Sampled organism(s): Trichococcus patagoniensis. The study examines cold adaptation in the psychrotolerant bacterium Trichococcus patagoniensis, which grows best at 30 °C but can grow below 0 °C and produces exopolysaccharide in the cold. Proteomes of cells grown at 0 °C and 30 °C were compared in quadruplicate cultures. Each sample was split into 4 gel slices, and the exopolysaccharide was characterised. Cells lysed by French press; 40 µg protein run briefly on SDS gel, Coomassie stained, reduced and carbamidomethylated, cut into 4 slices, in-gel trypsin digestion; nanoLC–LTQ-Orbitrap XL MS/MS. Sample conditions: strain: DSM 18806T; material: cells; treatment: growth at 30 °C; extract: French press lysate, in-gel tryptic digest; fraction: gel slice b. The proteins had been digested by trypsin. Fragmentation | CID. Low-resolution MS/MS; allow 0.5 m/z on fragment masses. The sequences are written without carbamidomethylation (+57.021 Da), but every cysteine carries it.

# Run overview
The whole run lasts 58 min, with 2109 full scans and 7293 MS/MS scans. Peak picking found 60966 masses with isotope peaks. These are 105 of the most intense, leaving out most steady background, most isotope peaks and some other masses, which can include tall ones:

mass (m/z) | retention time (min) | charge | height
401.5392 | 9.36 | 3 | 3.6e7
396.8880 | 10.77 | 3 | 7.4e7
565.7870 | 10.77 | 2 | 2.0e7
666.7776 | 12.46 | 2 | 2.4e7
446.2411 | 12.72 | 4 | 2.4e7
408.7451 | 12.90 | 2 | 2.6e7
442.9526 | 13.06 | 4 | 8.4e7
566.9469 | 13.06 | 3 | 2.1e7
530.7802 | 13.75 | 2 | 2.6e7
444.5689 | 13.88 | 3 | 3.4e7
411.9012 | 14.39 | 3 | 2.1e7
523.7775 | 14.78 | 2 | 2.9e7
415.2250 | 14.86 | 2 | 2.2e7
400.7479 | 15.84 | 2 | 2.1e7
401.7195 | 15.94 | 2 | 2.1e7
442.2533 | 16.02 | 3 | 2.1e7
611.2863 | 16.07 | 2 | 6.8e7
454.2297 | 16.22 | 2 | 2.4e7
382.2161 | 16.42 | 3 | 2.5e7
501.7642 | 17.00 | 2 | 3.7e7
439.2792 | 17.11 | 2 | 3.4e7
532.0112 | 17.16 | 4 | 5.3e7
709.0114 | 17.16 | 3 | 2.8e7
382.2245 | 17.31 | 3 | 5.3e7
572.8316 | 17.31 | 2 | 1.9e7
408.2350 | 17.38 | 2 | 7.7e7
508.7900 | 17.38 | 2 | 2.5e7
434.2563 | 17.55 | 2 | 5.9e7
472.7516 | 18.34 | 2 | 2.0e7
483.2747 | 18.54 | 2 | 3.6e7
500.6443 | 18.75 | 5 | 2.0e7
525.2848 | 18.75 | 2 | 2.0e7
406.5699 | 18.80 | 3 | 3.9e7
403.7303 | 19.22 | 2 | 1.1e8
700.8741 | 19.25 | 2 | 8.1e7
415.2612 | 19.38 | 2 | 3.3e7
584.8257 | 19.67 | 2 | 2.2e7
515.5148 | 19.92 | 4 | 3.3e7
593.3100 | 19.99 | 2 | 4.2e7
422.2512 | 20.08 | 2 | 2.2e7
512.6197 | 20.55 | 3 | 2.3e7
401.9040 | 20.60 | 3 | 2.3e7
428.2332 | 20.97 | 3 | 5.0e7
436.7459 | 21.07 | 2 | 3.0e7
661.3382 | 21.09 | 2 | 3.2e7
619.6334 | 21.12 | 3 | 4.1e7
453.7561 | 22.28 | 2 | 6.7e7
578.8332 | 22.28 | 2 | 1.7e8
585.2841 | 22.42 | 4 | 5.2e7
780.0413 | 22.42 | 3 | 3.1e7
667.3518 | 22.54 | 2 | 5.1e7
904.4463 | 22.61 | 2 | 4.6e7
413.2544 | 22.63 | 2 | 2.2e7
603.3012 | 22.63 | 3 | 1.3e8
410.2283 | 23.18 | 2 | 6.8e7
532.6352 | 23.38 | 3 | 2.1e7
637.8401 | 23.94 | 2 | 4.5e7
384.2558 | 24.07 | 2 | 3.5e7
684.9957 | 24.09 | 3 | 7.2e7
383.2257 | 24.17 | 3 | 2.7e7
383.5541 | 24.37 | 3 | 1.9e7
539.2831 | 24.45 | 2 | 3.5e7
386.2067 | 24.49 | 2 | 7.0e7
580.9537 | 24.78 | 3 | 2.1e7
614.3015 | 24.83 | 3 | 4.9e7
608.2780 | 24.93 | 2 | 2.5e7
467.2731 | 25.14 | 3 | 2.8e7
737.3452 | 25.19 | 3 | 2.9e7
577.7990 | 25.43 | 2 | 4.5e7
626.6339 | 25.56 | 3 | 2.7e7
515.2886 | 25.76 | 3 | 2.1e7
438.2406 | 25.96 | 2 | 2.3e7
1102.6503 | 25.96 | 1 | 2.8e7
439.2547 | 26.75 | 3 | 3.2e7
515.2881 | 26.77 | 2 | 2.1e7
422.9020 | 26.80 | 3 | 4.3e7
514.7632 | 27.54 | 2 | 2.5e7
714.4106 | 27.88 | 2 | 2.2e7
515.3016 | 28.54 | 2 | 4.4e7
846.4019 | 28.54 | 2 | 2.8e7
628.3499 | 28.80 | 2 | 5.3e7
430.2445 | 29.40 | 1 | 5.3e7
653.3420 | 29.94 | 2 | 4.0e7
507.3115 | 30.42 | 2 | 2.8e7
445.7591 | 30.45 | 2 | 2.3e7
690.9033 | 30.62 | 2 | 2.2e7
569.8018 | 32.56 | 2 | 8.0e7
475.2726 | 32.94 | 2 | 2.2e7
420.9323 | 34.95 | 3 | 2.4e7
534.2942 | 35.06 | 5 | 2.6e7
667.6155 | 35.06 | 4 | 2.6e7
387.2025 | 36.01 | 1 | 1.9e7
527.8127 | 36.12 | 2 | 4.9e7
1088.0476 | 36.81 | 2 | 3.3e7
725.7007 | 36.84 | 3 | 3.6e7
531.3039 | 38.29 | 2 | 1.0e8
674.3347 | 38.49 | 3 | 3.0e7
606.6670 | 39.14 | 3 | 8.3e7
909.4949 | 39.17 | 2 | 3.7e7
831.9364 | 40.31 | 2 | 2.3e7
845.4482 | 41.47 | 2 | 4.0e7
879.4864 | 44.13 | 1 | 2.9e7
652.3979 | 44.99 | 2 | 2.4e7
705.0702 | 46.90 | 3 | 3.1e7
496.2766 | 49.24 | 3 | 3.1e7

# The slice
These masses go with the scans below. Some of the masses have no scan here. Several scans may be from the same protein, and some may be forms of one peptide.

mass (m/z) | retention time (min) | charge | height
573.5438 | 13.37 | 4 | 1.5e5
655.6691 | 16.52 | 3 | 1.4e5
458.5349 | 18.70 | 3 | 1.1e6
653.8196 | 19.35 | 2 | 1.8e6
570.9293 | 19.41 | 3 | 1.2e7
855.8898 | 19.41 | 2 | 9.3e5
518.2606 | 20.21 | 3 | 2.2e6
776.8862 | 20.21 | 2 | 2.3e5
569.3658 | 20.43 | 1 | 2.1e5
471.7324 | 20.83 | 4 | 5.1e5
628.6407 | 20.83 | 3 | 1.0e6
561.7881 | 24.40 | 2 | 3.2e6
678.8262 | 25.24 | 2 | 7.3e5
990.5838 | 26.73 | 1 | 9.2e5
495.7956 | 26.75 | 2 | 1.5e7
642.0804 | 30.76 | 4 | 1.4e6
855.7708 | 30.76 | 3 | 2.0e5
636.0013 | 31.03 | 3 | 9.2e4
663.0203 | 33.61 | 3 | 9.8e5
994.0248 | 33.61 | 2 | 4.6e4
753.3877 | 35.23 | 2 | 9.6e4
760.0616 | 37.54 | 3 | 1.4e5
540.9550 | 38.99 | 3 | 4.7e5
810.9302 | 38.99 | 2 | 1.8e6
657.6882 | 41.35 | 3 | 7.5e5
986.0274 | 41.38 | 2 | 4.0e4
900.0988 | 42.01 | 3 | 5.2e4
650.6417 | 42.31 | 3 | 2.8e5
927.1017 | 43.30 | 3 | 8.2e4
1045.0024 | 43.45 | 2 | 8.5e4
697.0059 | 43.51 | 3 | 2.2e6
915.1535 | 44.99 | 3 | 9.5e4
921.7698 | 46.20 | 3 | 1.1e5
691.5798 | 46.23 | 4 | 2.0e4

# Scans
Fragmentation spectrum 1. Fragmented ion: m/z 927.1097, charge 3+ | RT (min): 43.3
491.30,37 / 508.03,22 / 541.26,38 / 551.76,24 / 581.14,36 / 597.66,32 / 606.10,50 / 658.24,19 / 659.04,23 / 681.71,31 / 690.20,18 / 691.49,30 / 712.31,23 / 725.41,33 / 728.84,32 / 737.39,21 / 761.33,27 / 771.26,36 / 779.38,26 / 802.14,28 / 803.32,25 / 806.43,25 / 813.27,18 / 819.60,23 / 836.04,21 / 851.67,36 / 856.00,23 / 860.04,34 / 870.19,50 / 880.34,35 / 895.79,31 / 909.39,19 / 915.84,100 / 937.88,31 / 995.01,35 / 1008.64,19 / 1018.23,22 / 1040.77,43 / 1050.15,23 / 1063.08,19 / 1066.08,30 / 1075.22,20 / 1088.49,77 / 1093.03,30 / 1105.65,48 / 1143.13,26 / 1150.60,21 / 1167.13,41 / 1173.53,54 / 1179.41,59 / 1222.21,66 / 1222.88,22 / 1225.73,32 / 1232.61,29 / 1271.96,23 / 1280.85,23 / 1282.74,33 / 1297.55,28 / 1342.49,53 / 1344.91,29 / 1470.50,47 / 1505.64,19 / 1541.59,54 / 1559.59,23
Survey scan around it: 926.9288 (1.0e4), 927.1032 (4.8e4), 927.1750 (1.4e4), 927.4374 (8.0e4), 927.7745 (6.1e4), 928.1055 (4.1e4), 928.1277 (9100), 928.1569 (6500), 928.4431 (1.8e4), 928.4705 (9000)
Explained peaks: y5 at 581.14 | y7 at 737.39 | b15^2+ at 771.26 | y22^2+ at 1093.03 | b24^2+ at 1173.53 | b12 at 1179.41 | b13 at 1342.49 | b14 at 1470.50 | b15 at 1541.59
Candidate sequences:
  AAAM(+15.99)YASGIDVIYQAAGDSGNGVFSEAK (90%)
From: Nucleoside-binding protein (C8U37_10728, A0A2T5ILG2)

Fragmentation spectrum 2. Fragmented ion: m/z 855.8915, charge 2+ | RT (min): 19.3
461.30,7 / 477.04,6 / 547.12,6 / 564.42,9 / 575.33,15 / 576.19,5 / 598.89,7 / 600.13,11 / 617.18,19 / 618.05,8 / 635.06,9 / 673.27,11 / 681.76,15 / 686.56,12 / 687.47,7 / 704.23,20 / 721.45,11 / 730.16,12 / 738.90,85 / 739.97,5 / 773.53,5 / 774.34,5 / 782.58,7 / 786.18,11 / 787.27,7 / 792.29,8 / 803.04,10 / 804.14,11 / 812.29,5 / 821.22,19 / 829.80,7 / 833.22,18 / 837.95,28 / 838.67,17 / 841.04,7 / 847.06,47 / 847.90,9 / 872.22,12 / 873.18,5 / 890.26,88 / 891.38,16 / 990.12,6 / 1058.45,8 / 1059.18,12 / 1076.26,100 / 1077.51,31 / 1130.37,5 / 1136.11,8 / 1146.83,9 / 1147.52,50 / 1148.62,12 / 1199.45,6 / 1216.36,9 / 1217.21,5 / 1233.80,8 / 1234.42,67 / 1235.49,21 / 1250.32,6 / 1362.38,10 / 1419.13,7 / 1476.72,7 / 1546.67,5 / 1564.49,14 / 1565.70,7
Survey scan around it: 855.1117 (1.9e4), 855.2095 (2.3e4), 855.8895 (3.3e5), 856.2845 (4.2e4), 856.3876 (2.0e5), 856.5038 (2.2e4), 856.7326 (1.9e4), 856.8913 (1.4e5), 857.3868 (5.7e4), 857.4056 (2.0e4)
Explained peaks: y4 at 461.30 | b4 at 477.04 | b5-NH3 at 547.12 | y5 at 575.33 | y5 isotope at 576.19 | b6-H2O at 617.18 | b6 at 635.06 | y12^2+ at 681.76 | y6 at 704.23 | y13^2+ at 738.90 | b7-NH3 at 804.14 | y14^2+ at 812.29 | b7 at 821.22 | y7 at 833.22 | parent-H2O^2+ at 847.06 | y8-H2O at 872.22 | y8 at 890.26 | y8 isotope at 891.38 | y9-H2O at 1058.45 | y9 at 1076.26 | y10-NH3 at 1130.37 | y10 at 1147.52 | y10 isotope at 1148.62 | y11-H2O at 1216.36 | y11-H2O isotope at 1217.21 | y11 at 1234.42 | y11 isotope at 1235.49 | b11 at 1250.32 | y12 at 1362.38 | b14 at 1564.49
Candidate sequences:
  SFNQSAWGEENGKEK (99%)
From: Nucleoside-binding protein (C8U37_10728, A0A2T5ILG2)

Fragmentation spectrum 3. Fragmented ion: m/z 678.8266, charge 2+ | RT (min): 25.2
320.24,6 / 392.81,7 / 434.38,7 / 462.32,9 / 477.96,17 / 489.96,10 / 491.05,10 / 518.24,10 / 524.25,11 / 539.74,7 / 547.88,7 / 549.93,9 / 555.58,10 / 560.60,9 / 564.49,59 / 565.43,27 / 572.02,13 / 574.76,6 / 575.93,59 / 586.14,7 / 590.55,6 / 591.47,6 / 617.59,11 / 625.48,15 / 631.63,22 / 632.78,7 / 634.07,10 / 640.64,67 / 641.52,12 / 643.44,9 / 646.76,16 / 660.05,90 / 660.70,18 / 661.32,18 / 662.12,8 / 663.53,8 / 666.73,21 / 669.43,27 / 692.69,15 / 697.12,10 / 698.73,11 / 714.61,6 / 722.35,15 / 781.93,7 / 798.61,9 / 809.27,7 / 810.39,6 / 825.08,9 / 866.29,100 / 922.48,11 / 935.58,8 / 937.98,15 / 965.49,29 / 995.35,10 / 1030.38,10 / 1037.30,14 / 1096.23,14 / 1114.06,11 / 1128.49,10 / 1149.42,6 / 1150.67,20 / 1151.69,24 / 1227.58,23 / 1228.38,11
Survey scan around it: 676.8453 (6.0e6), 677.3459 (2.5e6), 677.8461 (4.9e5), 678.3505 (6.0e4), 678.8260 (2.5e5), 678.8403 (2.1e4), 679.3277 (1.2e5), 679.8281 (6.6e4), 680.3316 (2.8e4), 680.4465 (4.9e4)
Explained peaks: b4 at 491.05 | y6 at 518.24 | y12^2+ at 564.49 | y8 at 722.35 | y9 at 809.27 | y10 at 866.29 | y11 at 965.49 | y12 at 1128.49
Candidate sequences:
  VEYVGSFGDAAGGK (99%)
From: Nucleoside-binding protein (C8U37_10728, A0A2T5ILG2)

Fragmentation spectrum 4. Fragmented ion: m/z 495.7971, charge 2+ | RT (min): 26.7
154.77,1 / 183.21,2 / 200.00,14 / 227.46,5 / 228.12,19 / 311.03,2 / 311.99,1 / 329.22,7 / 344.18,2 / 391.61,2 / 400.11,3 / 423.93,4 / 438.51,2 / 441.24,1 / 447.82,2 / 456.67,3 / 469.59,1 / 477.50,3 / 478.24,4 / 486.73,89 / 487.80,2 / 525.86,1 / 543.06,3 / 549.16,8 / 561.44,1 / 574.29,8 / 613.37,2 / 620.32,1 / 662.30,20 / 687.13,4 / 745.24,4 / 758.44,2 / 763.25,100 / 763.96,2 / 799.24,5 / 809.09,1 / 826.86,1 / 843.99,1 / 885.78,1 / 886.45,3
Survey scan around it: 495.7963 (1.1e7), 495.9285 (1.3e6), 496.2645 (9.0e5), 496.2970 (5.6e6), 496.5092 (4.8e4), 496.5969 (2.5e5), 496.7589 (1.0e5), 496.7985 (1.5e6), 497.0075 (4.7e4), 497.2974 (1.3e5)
Explained peaks: a2 at 200.00 | b2 at 228.12 | b3 at 329.22 | b4-H2O at 423.93 | parent-H2O^2+ at 486.73 | b5 at 543.06 | y5 at 549.16 | y6 at 662.30 | y7-H2O at 745.24 | y7 at 763.25
Candidate sequences:
  NLTLTSTLK (99%)
From: Nucleoside-binding protein (C8U37_10728, A0A2T5ILG2)

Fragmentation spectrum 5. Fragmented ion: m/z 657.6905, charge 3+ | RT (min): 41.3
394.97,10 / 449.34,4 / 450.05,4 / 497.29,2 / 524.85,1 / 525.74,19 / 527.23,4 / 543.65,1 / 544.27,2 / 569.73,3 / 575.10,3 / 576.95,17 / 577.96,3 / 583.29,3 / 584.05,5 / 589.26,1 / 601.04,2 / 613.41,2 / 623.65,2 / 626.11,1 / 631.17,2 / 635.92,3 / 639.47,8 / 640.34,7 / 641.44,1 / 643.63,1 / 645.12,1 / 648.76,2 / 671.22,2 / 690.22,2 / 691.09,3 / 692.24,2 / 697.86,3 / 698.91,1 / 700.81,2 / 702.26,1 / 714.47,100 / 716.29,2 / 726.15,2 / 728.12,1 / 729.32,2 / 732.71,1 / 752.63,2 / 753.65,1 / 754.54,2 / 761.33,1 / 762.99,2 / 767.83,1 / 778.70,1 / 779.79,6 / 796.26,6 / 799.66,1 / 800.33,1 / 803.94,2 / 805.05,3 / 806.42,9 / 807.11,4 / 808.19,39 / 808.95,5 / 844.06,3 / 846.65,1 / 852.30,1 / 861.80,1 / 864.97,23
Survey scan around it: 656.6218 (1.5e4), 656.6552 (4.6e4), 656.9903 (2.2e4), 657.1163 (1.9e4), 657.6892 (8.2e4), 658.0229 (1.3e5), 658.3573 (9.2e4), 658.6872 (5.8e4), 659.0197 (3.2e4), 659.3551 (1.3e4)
Explained peaks: y15^3+ at 576.95 | y12^2+ at 714.47 | y6 at 716.29 | y14^2+ at 808.19 | y15^2+ at 864.97
Candidate sequences:
  EIIGMPEDIKESIQQLK (99%)
From: UDP-galactopyranose mutase (C8U37_10244, A0A2T5IQ39)

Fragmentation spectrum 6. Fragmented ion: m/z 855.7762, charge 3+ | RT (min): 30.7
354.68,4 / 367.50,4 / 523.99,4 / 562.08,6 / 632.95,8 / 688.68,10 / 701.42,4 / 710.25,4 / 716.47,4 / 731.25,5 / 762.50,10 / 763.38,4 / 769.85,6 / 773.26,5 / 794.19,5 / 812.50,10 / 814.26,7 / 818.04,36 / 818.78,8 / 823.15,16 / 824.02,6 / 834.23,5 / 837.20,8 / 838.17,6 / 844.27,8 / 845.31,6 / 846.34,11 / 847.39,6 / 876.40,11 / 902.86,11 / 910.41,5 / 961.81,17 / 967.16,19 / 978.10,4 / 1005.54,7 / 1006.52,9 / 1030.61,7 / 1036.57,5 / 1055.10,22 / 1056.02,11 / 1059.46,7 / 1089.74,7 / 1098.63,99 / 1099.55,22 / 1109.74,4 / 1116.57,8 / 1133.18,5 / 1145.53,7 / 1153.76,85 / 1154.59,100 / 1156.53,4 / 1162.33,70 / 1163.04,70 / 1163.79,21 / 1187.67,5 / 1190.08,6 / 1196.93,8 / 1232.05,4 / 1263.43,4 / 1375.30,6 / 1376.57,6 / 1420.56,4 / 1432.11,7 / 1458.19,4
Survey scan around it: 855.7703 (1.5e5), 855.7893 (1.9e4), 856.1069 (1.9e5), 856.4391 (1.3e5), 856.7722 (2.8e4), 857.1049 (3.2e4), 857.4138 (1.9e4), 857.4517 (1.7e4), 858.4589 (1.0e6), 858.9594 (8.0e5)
Explained peaks: y12^2+ at 688.68 | y7 at 762.50 | y7 isotope at 763.38 | y22^3+ at 818.04 | y8 at 876.40 | y17^2+ at 961.81 | b17^2+ at 967.16 | y9 at 1005.54 | y19^2+ at 1055.10 | b20^2+ at 1059.46 | y20^2+ at 1098.63 | b21^2+ or y10-NH3 at 1116.57 | y21-H2O^2+ at 1153.76 | y21^2+ at 1163.04
Candidate sequences:
  LKQSGETSFLVLEKENEAGGLCR (99%)
From: UDP-galactopyranose mutase (C8U37_10244, A0A2T5IQ39)

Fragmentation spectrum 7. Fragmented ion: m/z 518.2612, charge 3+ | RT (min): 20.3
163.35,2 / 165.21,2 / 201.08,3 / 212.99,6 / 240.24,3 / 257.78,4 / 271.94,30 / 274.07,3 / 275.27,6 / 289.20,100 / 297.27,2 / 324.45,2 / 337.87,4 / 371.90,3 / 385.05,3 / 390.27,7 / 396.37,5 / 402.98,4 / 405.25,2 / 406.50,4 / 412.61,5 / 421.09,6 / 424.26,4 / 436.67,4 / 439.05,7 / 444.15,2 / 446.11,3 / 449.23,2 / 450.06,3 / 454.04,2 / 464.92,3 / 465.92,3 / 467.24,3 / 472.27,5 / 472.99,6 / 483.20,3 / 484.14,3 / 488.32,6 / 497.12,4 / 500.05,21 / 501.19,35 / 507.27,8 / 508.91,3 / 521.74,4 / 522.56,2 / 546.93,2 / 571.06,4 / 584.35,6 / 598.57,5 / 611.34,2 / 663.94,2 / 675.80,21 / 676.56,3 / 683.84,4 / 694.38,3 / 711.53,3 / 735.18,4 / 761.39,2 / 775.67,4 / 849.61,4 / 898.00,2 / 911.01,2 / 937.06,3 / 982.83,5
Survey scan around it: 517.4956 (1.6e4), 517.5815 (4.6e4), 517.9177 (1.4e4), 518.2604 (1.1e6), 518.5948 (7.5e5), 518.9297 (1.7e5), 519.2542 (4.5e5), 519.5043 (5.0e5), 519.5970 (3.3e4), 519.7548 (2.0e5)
Explained peaks: y3 at 424.26 | b9^2+ at 501.19 | y10^2+ at 611.34 | y11^2+ at 675.80 | y12^2+ at 711.53
Candidate sequences:
  MAEAIKENIEYNK (95%)
From: UDP-galactopyranose mutase (C8U37_10244, A0A2T5IQ39)

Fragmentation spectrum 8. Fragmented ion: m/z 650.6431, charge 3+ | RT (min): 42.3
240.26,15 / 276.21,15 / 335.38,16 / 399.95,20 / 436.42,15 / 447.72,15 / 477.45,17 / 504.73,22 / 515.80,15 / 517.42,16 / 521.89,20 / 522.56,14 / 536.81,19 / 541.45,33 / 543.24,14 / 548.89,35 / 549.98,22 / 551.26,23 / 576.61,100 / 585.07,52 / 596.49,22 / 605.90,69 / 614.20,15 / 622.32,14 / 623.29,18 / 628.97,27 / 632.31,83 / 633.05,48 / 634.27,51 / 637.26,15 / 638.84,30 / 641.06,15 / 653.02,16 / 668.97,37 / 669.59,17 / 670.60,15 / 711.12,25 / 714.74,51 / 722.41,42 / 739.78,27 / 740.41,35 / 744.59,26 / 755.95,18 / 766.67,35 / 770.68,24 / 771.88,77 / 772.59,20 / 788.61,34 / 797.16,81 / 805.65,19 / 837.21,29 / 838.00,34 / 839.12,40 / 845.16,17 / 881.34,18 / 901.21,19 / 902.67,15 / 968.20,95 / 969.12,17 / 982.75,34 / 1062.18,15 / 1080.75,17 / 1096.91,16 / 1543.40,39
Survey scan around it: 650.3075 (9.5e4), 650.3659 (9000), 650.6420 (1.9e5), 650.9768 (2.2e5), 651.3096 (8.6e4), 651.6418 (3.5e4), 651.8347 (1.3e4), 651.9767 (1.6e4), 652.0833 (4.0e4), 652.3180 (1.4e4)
Explained peaks: y5^2+ at 335.38 | b3 at 399.95 | y9^2+ at 541.45 | b10^2+ at 548.89 | b11^2+ at 605.90 | b6-H2O at 623.29 | b12-H2O^2+ at 632.31 | b6 or b12^2+ at 641.06 | y5 at 668.97 | b13^2+ at 714.74 | y6 at 740.41 | b14^2+ at 771.88 | b15^2+ at 845.16 | b16^2+ at 902.67 | y8 at 968.20 | y8 isotope at 969.12
Candidate sequences:
  DFHSPGEVIDLAFNM(+15.99)NK (99%)
From: Carbohydrate ABC transporter ATP-binding protein (CUT1 family) (C8U37_11175, A0A2T5IJI8)

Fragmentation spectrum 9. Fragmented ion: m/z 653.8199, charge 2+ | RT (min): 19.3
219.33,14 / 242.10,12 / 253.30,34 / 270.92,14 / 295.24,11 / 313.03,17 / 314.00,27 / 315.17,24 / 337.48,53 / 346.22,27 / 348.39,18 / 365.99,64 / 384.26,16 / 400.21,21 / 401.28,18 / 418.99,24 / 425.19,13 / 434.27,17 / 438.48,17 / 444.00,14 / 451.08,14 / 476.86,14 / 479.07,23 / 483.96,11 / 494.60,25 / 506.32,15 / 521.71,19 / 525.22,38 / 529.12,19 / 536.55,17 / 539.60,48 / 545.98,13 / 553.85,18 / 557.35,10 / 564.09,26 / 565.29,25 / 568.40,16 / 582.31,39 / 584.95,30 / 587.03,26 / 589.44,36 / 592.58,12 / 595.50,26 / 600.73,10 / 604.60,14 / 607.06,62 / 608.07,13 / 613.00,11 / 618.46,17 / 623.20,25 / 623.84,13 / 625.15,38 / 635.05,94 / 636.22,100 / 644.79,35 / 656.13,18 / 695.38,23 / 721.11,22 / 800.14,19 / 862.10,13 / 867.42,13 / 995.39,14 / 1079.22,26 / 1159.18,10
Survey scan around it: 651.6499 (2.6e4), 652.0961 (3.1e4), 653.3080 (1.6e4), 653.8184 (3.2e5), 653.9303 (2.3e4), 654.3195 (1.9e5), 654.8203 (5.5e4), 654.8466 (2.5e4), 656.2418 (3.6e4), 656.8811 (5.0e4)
Explained peaks: none
Candidate sequences: unassigned

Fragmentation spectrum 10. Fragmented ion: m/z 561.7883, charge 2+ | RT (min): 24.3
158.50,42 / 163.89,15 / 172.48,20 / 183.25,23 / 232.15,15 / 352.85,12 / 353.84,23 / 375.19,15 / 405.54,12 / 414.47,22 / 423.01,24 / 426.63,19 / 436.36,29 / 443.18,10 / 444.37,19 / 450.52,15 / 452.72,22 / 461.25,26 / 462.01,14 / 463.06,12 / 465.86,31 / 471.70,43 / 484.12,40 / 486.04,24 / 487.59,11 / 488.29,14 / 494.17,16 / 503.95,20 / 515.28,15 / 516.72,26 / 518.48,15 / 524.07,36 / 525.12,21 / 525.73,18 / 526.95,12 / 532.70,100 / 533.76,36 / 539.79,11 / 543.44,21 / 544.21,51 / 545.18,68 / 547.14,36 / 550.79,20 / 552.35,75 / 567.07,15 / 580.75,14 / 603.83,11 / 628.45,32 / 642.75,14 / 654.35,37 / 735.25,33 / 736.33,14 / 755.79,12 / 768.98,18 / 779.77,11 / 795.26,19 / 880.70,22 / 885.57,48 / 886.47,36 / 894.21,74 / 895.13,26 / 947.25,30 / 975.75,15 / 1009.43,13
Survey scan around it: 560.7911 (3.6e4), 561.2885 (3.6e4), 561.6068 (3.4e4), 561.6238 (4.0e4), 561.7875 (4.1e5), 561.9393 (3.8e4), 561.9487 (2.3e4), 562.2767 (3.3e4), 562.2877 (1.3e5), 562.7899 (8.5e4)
Explained peaks: y3 at 423.01 | y7 at 894.21 | y7 isotope at 895.13 | y8 at 1009.43
Candidate sequences:
  LDDQVEYLK (65%)
From: UDP-galactopyranose mutase (C8U37_10244, A0A2T5IQ39), if the peptide is right

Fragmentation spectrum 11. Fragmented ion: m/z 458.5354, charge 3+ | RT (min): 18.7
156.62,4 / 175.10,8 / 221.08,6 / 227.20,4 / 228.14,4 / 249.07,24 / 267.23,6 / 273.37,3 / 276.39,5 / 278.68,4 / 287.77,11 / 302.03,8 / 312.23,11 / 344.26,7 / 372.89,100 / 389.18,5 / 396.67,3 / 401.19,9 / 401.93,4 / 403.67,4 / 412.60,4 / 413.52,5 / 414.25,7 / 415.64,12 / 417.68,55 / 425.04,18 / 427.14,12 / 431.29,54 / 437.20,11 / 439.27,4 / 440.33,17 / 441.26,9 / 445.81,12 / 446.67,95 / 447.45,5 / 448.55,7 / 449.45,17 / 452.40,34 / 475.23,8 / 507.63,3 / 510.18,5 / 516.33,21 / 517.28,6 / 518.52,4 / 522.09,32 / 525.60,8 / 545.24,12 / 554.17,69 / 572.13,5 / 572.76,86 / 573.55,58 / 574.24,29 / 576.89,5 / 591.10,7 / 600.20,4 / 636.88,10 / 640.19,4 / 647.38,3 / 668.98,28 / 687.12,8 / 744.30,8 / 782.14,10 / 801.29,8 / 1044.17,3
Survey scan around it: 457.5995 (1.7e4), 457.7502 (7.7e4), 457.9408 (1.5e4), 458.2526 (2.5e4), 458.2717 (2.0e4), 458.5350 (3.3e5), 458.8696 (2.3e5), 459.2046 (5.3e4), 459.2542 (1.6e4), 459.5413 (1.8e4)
Explained peaks: y2^2+ at 156.62 | y1 at 175.10 | b2-H2O at 249.07 | b2 at 267.23 | y4^2+ at 287.77 | y2 at 312.23 | y10^3+ at 415.64 | y6^2+ at 417.68 | b4 at 425.04 | y3 at 427.14 | parent-H2O^3+ at 452.40 | y7^2+ at 475.23 | y8^2+ at 525.60 | y9-H2O^2+ at 545.24 | y9^2+ at 554.17 | y4 at 574.24 | b10^2+ at 600.20
Candidate sequences:
  EHGTDFLM(+15.99)DHR (99%)
From: Asparagine--tRNA ligase (asnS, A0A2T5ILL7)

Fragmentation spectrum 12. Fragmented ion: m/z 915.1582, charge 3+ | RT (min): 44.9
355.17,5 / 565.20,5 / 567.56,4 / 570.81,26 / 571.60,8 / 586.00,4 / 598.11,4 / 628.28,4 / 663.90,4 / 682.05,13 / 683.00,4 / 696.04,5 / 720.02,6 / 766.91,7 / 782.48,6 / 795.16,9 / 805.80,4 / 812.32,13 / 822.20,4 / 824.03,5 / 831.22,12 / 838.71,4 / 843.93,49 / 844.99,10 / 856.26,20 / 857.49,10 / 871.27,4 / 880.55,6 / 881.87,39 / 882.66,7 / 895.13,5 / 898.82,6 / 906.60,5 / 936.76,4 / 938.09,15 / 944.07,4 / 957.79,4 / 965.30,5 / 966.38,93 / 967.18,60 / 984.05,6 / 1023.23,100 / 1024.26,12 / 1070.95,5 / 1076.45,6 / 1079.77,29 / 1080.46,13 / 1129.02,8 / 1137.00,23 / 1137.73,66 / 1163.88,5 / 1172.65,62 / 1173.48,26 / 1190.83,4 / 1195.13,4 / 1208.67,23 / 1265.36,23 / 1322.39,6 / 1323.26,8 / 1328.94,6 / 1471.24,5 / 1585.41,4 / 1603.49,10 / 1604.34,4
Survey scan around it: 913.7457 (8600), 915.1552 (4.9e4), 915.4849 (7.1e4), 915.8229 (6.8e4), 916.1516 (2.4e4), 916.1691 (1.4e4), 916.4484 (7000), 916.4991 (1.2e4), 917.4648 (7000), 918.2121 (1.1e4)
Explained peaks: y11^2+ at 570.81 | b6 at 586.00 | y12^2+ at 628.28 | b7-NH3 at 682.05 | b7-NH3 isotope at 683.00 | b8-NH3 at 795.16 | y23^3+ at 805.80 | b8 at 812.32 | y15^2+ at 831.22 | y24^3+ at 843.93 | y9 at 856.26 | b16-H2O^2+ at 871.27 | b16^2+ at 880.55 | y16^2+ at 881.87 | y17^2+ at 938.09 | b10-NH3 at 965.30 | y18^2+ at 966.38 | y19^2+ at 1023.23 | y20^2+ at 1079.77 | y21^2+ at 1137.00 | y22^2+ at 1172.65 | y24^2+ at 1265.36 | b15 at 1603.49 | b15 isotope at 1604.34
Candidate sequences:
  VDNAADILGLTEYLDRKPAALSGGQR (99%)
From: Carbohydrate ABC transporter ATP-binding protein (CUT1 family) (C8U37_11175, A0A2T5IJI8)

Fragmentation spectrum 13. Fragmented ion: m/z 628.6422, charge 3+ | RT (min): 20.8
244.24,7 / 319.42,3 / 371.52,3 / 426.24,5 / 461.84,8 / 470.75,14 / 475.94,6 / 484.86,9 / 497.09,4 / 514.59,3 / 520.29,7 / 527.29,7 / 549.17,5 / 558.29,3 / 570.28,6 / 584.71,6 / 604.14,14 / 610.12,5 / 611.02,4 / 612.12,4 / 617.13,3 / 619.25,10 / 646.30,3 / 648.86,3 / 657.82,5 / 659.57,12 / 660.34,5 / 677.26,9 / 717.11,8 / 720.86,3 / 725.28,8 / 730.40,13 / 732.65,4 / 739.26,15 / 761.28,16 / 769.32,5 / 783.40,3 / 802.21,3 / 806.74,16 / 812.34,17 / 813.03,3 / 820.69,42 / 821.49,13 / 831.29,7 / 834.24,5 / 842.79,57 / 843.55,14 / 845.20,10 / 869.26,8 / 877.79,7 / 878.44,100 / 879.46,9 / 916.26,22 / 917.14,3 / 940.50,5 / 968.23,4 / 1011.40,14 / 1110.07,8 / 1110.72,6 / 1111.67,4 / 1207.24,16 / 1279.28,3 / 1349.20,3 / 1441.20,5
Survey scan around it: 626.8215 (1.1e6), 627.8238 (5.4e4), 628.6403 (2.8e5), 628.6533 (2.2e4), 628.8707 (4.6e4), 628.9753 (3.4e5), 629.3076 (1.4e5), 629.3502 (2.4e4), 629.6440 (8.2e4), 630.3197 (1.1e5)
Explained peaks: b9^2+ at 484.86 | b10^2+ at 520.29 | y8^2+ at 527.29 | b5 at 549.17 | y4 at 570.28 | y10^2+ at 604.14 | b12^2+ at 657.82 | y11-NH3^2+ or y11-H2O^2+ at 659.57 | b6 at 677.26 | y5 at 717.11 | b13-H2O^2+ at 730.40 | y12^2+ at 732.65 | b13^2+ at 739.26 | y13^2+ at 761.28 | b14-NH3^2+ or b14-H2O^2+ at 812.34 | b14^2+ at 820.69 | b8 at 831.29 | y14^2+ at 842.79 | y6 at 845.20 | y15^2+ at 878.44 | y7 at 916.26 | y7 isotope at 917.14 | b9 at 968.23 | y10 at 1207.24
Candidate sequences:
  KAYGEQPGHAQFYYPK (99%)
From: UDP-galactopyranose mutase (C8U37_10244, A0A2T5IQ39)

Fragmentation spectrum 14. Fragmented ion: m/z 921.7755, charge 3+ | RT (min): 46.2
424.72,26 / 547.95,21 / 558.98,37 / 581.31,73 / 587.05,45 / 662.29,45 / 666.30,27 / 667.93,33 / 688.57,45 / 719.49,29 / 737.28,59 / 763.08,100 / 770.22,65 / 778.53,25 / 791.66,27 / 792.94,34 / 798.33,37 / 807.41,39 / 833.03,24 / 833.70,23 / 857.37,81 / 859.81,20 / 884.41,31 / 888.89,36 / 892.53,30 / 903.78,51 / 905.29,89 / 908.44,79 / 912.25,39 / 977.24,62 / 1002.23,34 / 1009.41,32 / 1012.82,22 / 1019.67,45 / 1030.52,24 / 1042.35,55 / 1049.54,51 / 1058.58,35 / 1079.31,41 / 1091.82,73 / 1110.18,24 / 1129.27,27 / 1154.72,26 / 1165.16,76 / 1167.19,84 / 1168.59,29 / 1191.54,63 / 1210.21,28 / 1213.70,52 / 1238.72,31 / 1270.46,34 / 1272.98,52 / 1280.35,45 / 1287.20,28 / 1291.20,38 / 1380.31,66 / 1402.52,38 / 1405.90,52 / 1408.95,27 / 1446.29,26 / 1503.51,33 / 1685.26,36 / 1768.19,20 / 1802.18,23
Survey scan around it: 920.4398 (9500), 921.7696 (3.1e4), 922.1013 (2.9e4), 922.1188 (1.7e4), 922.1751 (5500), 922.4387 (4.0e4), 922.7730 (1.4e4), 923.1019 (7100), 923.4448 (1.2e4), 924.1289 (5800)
Explained peaks: y5 at 581.31 | b7 at 666.30 | y15^2+ at 719.49 | y7 at 737.28 | y17^2+ at 857.37 | y9 at 908.44 | b22^2+ at 1042.35 | y21^2+ at 1049.54 | b23^2+ at 1091.82 | y11 at 1110.18 | y24^2+ at 1210.21 | y13 at 1238.72
Candidate sequences:
  AAAMYASGIDVIYQAAGDSGNGVFSEAK (90%)
From: Nucleoside-binding protein (C8U37_10728, A0A2T5ILG2)

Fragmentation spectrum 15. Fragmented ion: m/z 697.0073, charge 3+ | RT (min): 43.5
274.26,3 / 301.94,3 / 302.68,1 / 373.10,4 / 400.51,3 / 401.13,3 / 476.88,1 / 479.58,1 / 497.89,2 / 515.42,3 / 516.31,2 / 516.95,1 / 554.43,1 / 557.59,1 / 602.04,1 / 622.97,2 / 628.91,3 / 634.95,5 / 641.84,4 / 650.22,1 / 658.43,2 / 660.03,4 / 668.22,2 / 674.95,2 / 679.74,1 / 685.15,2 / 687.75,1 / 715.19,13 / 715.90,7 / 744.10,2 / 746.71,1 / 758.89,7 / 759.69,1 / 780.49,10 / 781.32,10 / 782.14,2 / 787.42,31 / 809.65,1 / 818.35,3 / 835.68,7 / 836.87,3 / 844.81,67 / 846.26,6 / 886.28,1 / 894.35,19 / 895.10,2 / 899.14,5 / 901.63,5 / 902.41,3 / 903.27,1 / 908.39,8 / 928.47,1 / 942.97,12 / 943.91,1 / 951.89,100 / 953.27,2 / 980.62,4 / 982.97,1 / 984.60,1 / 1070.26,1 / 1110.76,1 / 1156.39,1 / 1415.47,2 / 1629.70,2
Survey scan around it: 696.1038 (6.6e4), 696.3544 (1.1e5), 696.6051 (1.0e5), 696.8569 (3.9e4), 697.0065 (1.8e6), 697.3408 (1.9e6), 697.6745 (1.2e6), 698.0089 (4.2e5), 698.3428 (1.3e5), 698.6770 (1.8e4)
Explained peaks: b3 at 301.94 | a4 at 373.10 | b4 at 401.13 | y18^3+ at 634.95 | b7 at 660.03 | y13^2+ at 715.19 | y14^2+ at 758.89 | y15^2+ at 787.42 | y16-H2O^2+ at 835.68 | y16^2+ at 844.81 | y17^2+ at 894.35 | b18^2+ at 908.39 | y18-H2O^2+ at 942.97 | y18^2+ at 951.89
Candidate sequences:
  SVDVDGSPFDIGGGHFLDVR (90%)
From: UDP-galactopyranose mutase (C8U37_10244, A0A2T5IQ39)

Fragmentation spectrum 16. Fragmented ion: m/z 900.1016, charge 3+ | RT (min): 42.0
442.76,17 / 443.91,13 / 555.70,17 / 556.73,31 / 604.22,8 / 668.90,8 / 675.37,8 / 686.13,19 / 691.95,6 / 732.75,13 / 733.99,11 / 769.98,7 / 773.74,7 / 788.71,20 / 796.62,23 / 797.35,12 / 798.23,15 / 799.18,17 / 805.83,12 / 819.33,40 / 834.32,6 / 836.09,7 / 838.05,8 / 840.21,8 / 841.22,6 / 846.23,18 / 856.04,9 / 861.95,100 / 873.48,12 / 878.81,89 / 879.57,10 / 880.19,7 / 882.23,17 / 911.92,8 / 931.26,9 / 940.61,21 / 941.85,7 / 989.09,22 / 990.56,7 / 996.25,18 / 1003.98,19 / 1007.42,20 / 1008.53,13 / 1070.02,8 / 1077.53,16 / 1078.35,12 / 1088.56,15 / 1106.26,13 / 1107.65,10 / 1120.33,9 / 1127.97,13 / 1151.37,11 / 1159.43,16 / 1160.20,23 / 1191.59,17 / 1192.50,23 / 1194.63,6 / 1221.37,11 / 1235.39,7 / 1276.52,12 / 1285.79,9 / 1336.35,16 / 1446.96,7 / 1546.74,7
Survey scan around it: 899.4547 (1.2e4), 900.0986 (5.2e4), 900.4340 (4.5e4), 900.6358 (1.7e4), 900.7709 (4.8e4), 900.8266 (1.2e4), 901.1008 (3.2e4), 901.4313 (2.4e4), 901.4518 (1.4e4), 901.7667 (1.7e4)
Explained peaks: y6-NH3 at 675.37 | y13^2+ at 732.75 | y20^3+ at 773.74 | y14^2+ at 805.83 | b7 at 819.33 | y23^3+ at 861.95 | y16^2+ at 911.92 | y17^2+ at 940.61 | y9-NH3 at 990.56 | b18^2+ at 1003.98 | y9 at 1007.42 | y9 isotope at 1008.53 | b10 or y10-H2O at 1088.56 | y20^2+ at 1159.43 | b21^2+ at 1191.59 | y11 at 1221.37 | b11 at 1235.39 | b23^2+ at 1276.52
Candidate sequences:
  DGAHYFQGIVM(+15.99)KNDVGEELFDVAK (99%)
From: Asparagine--tRNA ligase (asnS, A0A2T5ILL7)

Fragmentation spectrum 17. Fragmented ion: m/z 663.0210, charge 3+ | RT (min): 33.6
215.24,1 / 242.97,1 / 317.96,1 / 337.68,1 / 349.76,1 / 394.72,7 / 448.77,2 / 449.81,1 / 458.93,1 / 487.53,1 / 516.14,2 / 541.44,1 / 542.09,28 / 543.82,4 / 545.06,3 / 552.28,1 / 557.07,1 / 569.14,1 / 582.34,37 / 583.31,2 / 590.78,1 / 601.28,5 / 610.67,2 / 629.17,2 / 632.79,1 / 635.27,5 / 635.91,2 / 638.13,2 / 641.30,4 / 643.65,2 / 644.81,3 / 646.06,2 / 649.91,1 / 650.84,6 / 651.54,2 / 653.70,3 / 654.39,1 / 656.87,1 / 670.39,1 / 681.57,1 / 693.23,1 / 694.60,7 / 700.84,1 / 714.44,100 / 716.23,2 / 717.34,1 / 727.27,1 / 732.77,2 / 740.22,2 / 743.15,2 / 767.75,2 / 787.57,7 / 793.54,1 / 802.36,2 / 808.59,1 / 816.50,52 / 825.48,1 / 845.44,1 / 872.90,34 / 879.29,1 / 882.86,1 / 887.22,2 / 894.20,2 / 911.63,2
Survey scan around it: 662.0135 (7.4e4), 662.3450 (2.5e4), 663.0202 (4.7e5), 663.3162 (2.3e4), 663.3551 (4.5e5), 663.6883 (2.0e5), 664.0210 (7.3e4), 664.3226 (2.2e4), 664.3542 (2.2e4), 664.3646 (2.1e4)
Relative to scan 5, this peptide measures about 15.99 Da heavier. Recurring here: scan 5's y6 and y12^2+. Moved by the same mass, divided by the ion's charge: that scan's y14^2+ to 816.50, y15^2+ to 872.90, y15^3+ to 582.34.
Explained peaks: y4 at 516.14 | b5-H2O at 542.09 | y9^2+ at 543.82 | y15^3+ at 582.34 | y10^2+ at 601.28 | y12^2+ at 714.44 | y6 at 716.23 | y6 isotope at 717.34 | y14^2+ at 816.50 | y15^2+ at 872.90
Candidate sequences:
  EIIGM(+15.99)PEDIKESIQQLK (99%)
From: UDP-galactopyranose mutase (C8U37_10244, A0A2T5IQ39)

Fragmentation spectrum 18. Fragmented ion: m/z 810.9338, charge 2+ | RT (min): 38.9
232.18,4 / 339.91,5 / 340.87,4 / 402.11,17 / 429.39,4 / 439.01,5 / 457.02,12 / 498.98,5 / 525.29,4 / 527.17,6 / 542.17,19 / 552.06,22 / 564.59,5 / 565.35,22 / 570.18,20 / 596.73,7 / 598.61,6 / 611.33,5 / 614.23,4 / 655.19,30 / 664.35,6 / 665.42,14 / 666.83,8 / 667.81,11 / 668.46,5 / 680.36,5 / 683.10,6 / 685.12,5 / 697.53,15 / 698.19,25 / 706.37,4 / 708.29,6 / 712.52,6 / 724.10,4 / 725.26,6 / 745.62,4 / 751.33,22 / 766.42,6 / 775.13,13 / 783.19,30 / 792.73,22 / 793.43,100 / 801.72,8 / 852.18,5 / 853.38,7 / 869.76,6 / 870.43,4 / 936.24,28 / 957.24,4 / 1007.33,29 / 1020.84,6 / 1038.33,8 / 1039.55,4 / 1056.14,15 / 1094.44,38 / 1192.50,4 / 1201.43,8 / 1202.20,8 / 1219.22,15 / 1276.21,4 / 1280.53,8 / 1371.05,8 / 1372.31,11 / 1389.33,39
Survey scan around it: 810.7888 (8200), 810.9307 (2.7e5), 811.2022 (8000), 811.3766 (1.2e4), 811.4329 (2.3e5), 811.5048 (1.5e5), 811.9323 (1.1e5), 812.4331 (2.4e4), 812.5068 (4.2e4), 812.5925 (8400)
Explained peaks: y2 at 232.18 | y4 at 402.11 | b4 at 527.17 | y5 at 565.35 | b5 at 614.23 | y6 at 664.35 | b6 at 685.12 | y13^2+ at 698.19 | b7-H2O at 724.10 | b7-NH3 at 725.26 | y7 at 751.33 | parent-H2O^2+ at 801.72 | b8-H2O at 852.18 | b8-NH3 at 853.38 | b8 at 870.43 | y9 at 936.24 | b9 at 957.24 | y10 at 1007.33 | b10-H2O at 1038.33 | y11 at 1094.44 | b11-H2O at 1201.43 | b11 at 1219.22 | y12 at 1280.53 | b13 at 1389.33
Candidate sequences:
  LLNWSAGQSVYGLGR (99%)
From: UDP-galactopyranose mutase (C8U37_10244, A0A2T5IQ39)

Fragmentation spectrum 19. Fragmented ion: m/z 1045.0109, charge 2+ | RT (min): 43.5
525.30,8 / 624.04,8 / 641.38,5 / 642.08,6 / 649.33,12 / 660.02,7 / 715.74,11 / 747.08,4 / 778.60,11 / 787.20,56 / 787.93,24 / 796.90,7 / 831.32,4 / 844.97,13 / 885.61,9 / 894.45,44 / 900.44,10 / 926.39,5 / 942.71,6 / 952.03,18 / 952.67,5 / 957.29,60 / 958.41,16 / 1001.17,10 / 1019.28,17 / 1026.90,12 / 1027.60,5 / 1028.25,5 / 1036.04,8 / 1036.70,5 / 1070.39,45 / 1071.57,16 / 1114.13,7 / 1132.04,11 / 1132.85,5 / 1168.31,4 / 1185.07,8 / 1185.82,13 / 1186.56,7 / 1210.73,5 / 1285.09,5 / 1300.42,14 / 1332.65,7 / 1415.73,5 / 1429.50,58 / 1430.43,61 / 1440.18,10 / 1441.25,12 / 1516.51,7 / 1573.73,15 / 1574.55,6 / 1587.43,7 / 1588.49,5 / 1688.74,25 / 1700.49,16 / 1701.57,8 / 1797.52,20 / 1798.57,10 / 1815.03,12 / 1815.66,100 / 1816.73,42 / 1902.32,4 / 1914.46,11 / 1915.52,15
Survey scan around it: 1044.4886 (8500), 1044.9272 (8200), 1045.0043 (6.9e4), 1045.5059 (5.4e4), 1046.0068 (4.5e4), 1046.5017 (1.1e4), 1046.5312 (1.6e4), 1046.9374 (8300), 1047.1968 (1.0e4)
Same neutral mass as scan 15, in a different charge state and at about the same time. Recurring here: that scan's b7, y15^2+, y16^2+, y17^2+ and y18^2+.
Explained peaks: b7-H2O at 642.08 | y5 at 649.33 | b7 at 660.02 | y13^2+ at 715.74 | y15^2+ at 787.20 | y16^2+ at 844.97 | y17^2+ at 894.45 | y8 at 900.44 | y18^2+ at 952.03 | y9 at 957.29 | y9 isotope at 958.41 | b10-H2O or y19^2+ at 1001.17 | b10 at 1019.28 | parent-H2O^2+ at 1036.04 | y10 at 1070.39 | y10 isotope at 1071.57 | y11-NH3 at 1168.31 | y12 at 1332.65 | y13 at 1429.50 | y13 isotope at 1430.43 | y14 at 1516.51 | y15 at 1573.73 | y15 isotope at 1574.55 | b16 at 1587.43 | b16 isotope at 1588.49 | y16 at 1688.74 | b17 at 1700.49 | b17 isotope at 1701.57 | b18-H2O at 1797.52 | b18-H2O isotope at 1798.57 | b18 at 1815.66 | b18 isotope at 1816.73
Candidate sequences:
  SVDVDGSPFDIGGGHFLDVR (99%)
From: UDP-galactopyranose mutase (C8U37_10244, A0A2T5IQ39)

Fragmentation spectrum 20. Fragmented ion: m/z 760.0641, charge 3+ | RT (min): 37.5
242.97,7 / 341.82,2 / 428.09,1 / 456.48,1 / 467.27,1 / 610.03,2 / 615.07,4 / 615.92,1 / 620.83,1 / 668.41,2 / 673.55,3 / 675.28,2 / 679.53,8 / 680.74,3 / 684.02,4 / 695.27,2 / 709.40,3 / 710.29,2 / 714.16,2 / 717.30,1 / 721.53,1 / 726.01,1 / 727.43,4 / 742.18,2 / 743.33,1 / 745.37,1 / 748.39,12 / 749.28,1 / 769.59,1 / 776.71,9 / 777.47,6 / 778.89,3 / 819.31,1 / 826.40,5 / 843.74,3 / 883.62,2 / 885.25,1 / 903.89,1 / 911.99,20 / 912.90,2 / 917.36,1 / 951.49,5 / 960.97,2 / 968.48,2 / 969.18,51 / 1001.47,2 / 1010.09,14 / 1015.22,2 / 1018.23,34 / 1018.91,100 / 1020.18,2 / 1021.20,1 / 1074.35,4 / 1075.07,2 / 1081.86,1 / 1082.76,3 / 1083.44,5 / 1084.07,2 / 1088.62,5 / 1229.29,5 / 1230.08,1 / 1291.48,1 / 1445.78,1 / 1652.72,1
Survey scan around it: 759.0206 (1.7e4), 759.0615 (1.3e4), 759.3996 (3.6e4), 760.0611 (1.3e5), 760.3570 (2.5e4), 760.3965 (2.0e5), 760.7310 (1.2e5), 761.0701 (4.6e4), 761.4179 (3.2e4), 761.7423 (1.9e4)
Explained peaks: b2 at 242.97 | b3 at 341.82 | y10^2+ at 615.07 | y11^2+ at 684.02 | y12^2+ at 727.43 | y13^2+ at 776.71 | y14^2+ at 826.40 | b16^2+ at 843.74 | y16^2+ at 911.99 | y17^2+ at 969.18 | y18-NH3^2+ at 1010.09 | y18^2+ at 1018.23 | y19^2+ at 1082.76 | y10 at 1229.29
Candidate sequences:
  IEVNGNVVSHPIEANIWQMK (99%)
From: UDP-galactopyranose mutase (C8U37_10244, A0A2T5IQ39)

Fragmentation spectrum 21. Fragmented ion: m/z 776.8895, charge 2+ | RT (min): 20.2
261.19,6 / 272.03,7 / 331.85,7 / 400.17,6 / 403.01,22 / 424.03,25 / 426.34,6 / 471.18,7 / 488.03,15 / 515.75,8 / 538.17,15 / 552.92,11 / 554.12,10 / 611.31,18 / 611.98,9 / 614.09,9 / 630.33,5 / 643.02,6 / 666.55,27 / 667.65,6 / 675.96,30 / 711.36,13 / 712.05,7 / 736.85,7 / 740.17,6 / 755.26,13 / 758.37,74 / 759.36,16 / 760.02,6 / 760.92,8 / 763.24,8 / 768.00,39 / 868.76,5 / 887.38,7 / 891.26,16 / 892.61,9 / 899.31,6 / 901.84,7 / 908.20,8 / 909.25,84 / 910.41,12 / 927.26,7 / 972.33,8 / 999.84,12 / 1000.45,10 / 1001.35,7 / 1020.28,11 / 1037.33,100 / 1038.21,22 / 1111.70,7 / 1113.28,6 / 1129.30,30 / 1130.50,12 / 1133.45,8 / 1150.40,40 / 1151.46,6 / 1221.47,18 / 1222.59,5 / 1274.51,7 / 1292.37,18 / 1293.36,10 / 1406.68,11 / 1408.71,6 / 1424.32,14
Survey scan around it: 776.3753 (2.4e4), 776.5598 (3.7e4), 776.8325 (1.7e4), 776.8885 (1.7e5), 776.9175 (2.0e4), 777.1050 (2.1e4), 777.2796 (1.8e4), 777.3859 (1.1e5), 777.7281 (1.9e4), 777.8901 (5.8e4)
Same neutral mass as scan 7, at another charge and at about the same time. Shared peaks include that scan's y3, y10^2+, y11^2+ and y12^2+.
Explained peaks: b3 at 331.85 | b4 at 403.01 | y3 at 424.03 | a5 at 488.03 | y10^2+ at 611.31 | y11^2+ at 675.96 | y12^2+ at 711.36 | b7-H2O at 755.26 | y6-NH3 at 763.24 | parent-H2O^2+ at 768.00 | b8 at 887.38 | y7-H2O at 891.26 | y7 at 909.25 | y7 isotope at 910.41 | a9 at 972.33 | b9 at 1000.45 | b9 isotope at 1001.35 | y8-NH3 at 1020.28 | y8 at 1037.33 | y8 isotope at 1038.21 | b10 at 1129.30 | b10 isotope at 1130.50 | y9-NH3 at 1133.45 | y9 at 1150.40 | y9 isotope at 1151.46 | y10 at 1221.47 | y10 isotope at 1222.59 | b11-H2O at 1274.51 | b11 at 1292.37 | b11 isotope at 1293.36
Candidate sequences:
  MAEAIKENIEYNK (99%)
From: UDP-galactopyranose mutase (C8U37_10244, A0A2T5IQ39)

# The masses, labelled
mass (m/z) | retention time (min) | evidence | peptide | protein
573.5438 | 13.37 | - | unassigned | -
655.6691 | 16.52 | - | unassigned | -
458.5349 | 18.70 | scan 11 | EHGTDFLM(+15.99)DHR | asnS
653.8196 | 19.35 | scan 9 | unassigned | -
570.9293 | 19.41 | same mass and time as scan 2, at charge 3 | SFNQSAWGEENGKEK | Nucleoside-binding protein (A0A2T5ILG2)
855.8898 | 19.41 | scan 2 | SFNQSAWGEENGKEK | Nucleoside-binding protein (A0A2T5ILG2)
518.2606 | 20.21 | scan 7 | MAEAIKENIEYNK | UDP-galactopyranose mutase (A0A2T5IQ39)
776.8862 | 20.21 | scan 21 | MAEAIKENIEYNK | UDP-galactopyranose mutase (A0A2T5IQ39)
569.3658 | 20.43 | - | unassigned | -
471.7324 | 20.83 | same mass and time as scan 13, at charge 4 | KAYGEQPGHAQFYYPK | UDP-galactopyranose mutase (A0A2T5IQ39)
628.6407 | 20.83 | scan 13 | KAYGEQPGHAQFYYPK | UDP-galactopyranose mutase (A0A2T5IQ39)
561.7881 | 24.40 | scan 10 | LDDQVEYLK (uncertain) | UDP-galactopyranose mutase (A0A2T5IQ39), if the peptide is right
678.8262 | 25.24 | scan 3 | VEYVGSFGDAAGGK | Nucleoside-binding protein (A0A2T5ILG2)
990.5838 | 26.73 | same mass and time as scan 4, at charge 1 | NLTLTSTLK | Nucleoside-binding protein (A0A2T5ILG2)
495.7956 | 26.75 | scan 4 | NLTLTSTLK | Nucleoside-binding protein (A0A2T5ILG2)
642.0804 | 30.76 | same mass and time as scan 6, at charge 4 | LKQSGETSFLVLEKENEAGGLCR | UDP-galactopyranose mutase (A0A2T5IQ39)
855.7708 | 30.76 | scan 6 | LKQSGETSFLVLEKENEAGGLCR | UDP-galactopyranose mutase (A0A2T5IQ39)
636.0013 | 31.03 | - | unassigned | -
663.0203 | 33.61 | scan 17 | EIIGM(+15.99)PEDIKESIQQLK | UDP-galactopyranose mutase (A0A2T5IQ39)
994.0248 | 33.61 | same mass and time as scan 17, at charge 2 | EIIGM(+15.99)PEDIKESIQQLK | UDP-galactopyranose mutase (A0A2T5IQ39)
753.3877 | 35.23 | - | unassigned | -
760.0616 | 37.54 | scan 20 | IEVNGNVVSHPIEANIWQMK | UDP-galactopyranose mutase (A0A2T5IQ39)
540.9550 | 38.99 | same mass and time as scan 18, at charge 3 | LLNWSAGQSVYGLGR | UDP-galactopyranose mutase (A0A2T5IQ39)
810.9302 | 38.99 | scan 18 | LLNWSAGQSVYGLGR | UDP-galactopyranose mutase (A0A2T5IQ39)
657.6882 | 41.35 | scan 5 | EIIGMPEDIKESIQQLK | UDP-galactopyranose mutase (A0A2T5IQ39)
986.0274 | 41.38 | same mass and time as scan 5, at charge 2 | EIIGMPEDIKESIQQLK | UDP-galactopyranose mutase (A0A2T5IQ39)
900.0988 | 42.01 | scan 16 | DGAHYFQGIVM(+15.99)KNDVGEELFDVAK | asnS
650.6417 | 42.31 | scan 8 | DFHSPGEVIDLAFNM(+15.99)NK | Carbohydrate ABC transporter ATP-binding protein (CUT1 family) (A0A2T5IJI8)
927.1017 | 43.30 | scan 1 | AAAM(+15.99)YASGIDVIYQAAGDSGNGVFSEAK | Nucleoside-binding protein (A0A2T5ILG2)
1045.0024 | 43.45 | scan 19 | SVDVDGSPFDIGGGHFLDVR | UDP-galactopyranose mutase (A0A2T5IQ39)
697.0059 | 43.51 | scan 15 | SVDVDGSPFDIGGGHFLDVR | UDP-galactopyranose mutase (A0A2T5IQ39)
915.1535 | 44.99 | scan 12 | VDNAADILGLTEYLDRKPAALSGGQR | Carbohydrate ABC transporter ATP-binding protein (CUT1 family) (A0A2T5IJI8)
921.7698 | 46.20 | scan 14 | AAAMYASGIDVIYQAAGDSGNGVFSEAK | Nucleoside-binding protein (A0A2T5ILG2)
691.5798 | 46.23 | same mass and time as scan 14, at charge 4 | AAAMYASGIDVIYQAAGDSGNGVFSEAK | Nucleoside-binding protein (A0A2T5ILG2)

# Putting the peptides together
- Scans 1, 2, 3, 4 and 14: 4 peptides of Nucleoside-binding protein (C8U37_10728, A0A2T5ILG2). These scans cover residues 63-77, 203-216, 219-246 and 281-289 of its 357 residues.
- Scans 5, 6, 7, 13, 15, 17, 18, 19, 20 and 21: 7 peptides of UDP-galactopyranose mutase (C8U37_10244, A0A2T5IQ39). These scans cover residues 19-61, 87-106, 188-203, 214-226, 262-278 and 363-377 of its 412 residues. Scan 10 may belong here too.
- Scans 8 and 12: 2 peptides of Carbohydrate ABC transporter ATP-binding protein (CUT1 family) (C8U37_11175, A0A2T5IJI8). These scans cover residues 116-141 and 338-354 of its 369 residues.
- Scans 11 and 16: 2 peptides of Asparagine--tRNA ligase (asnS, A0A2T5ILL7). These scans cover residues 34-57 and 103-113 of its 427 residues.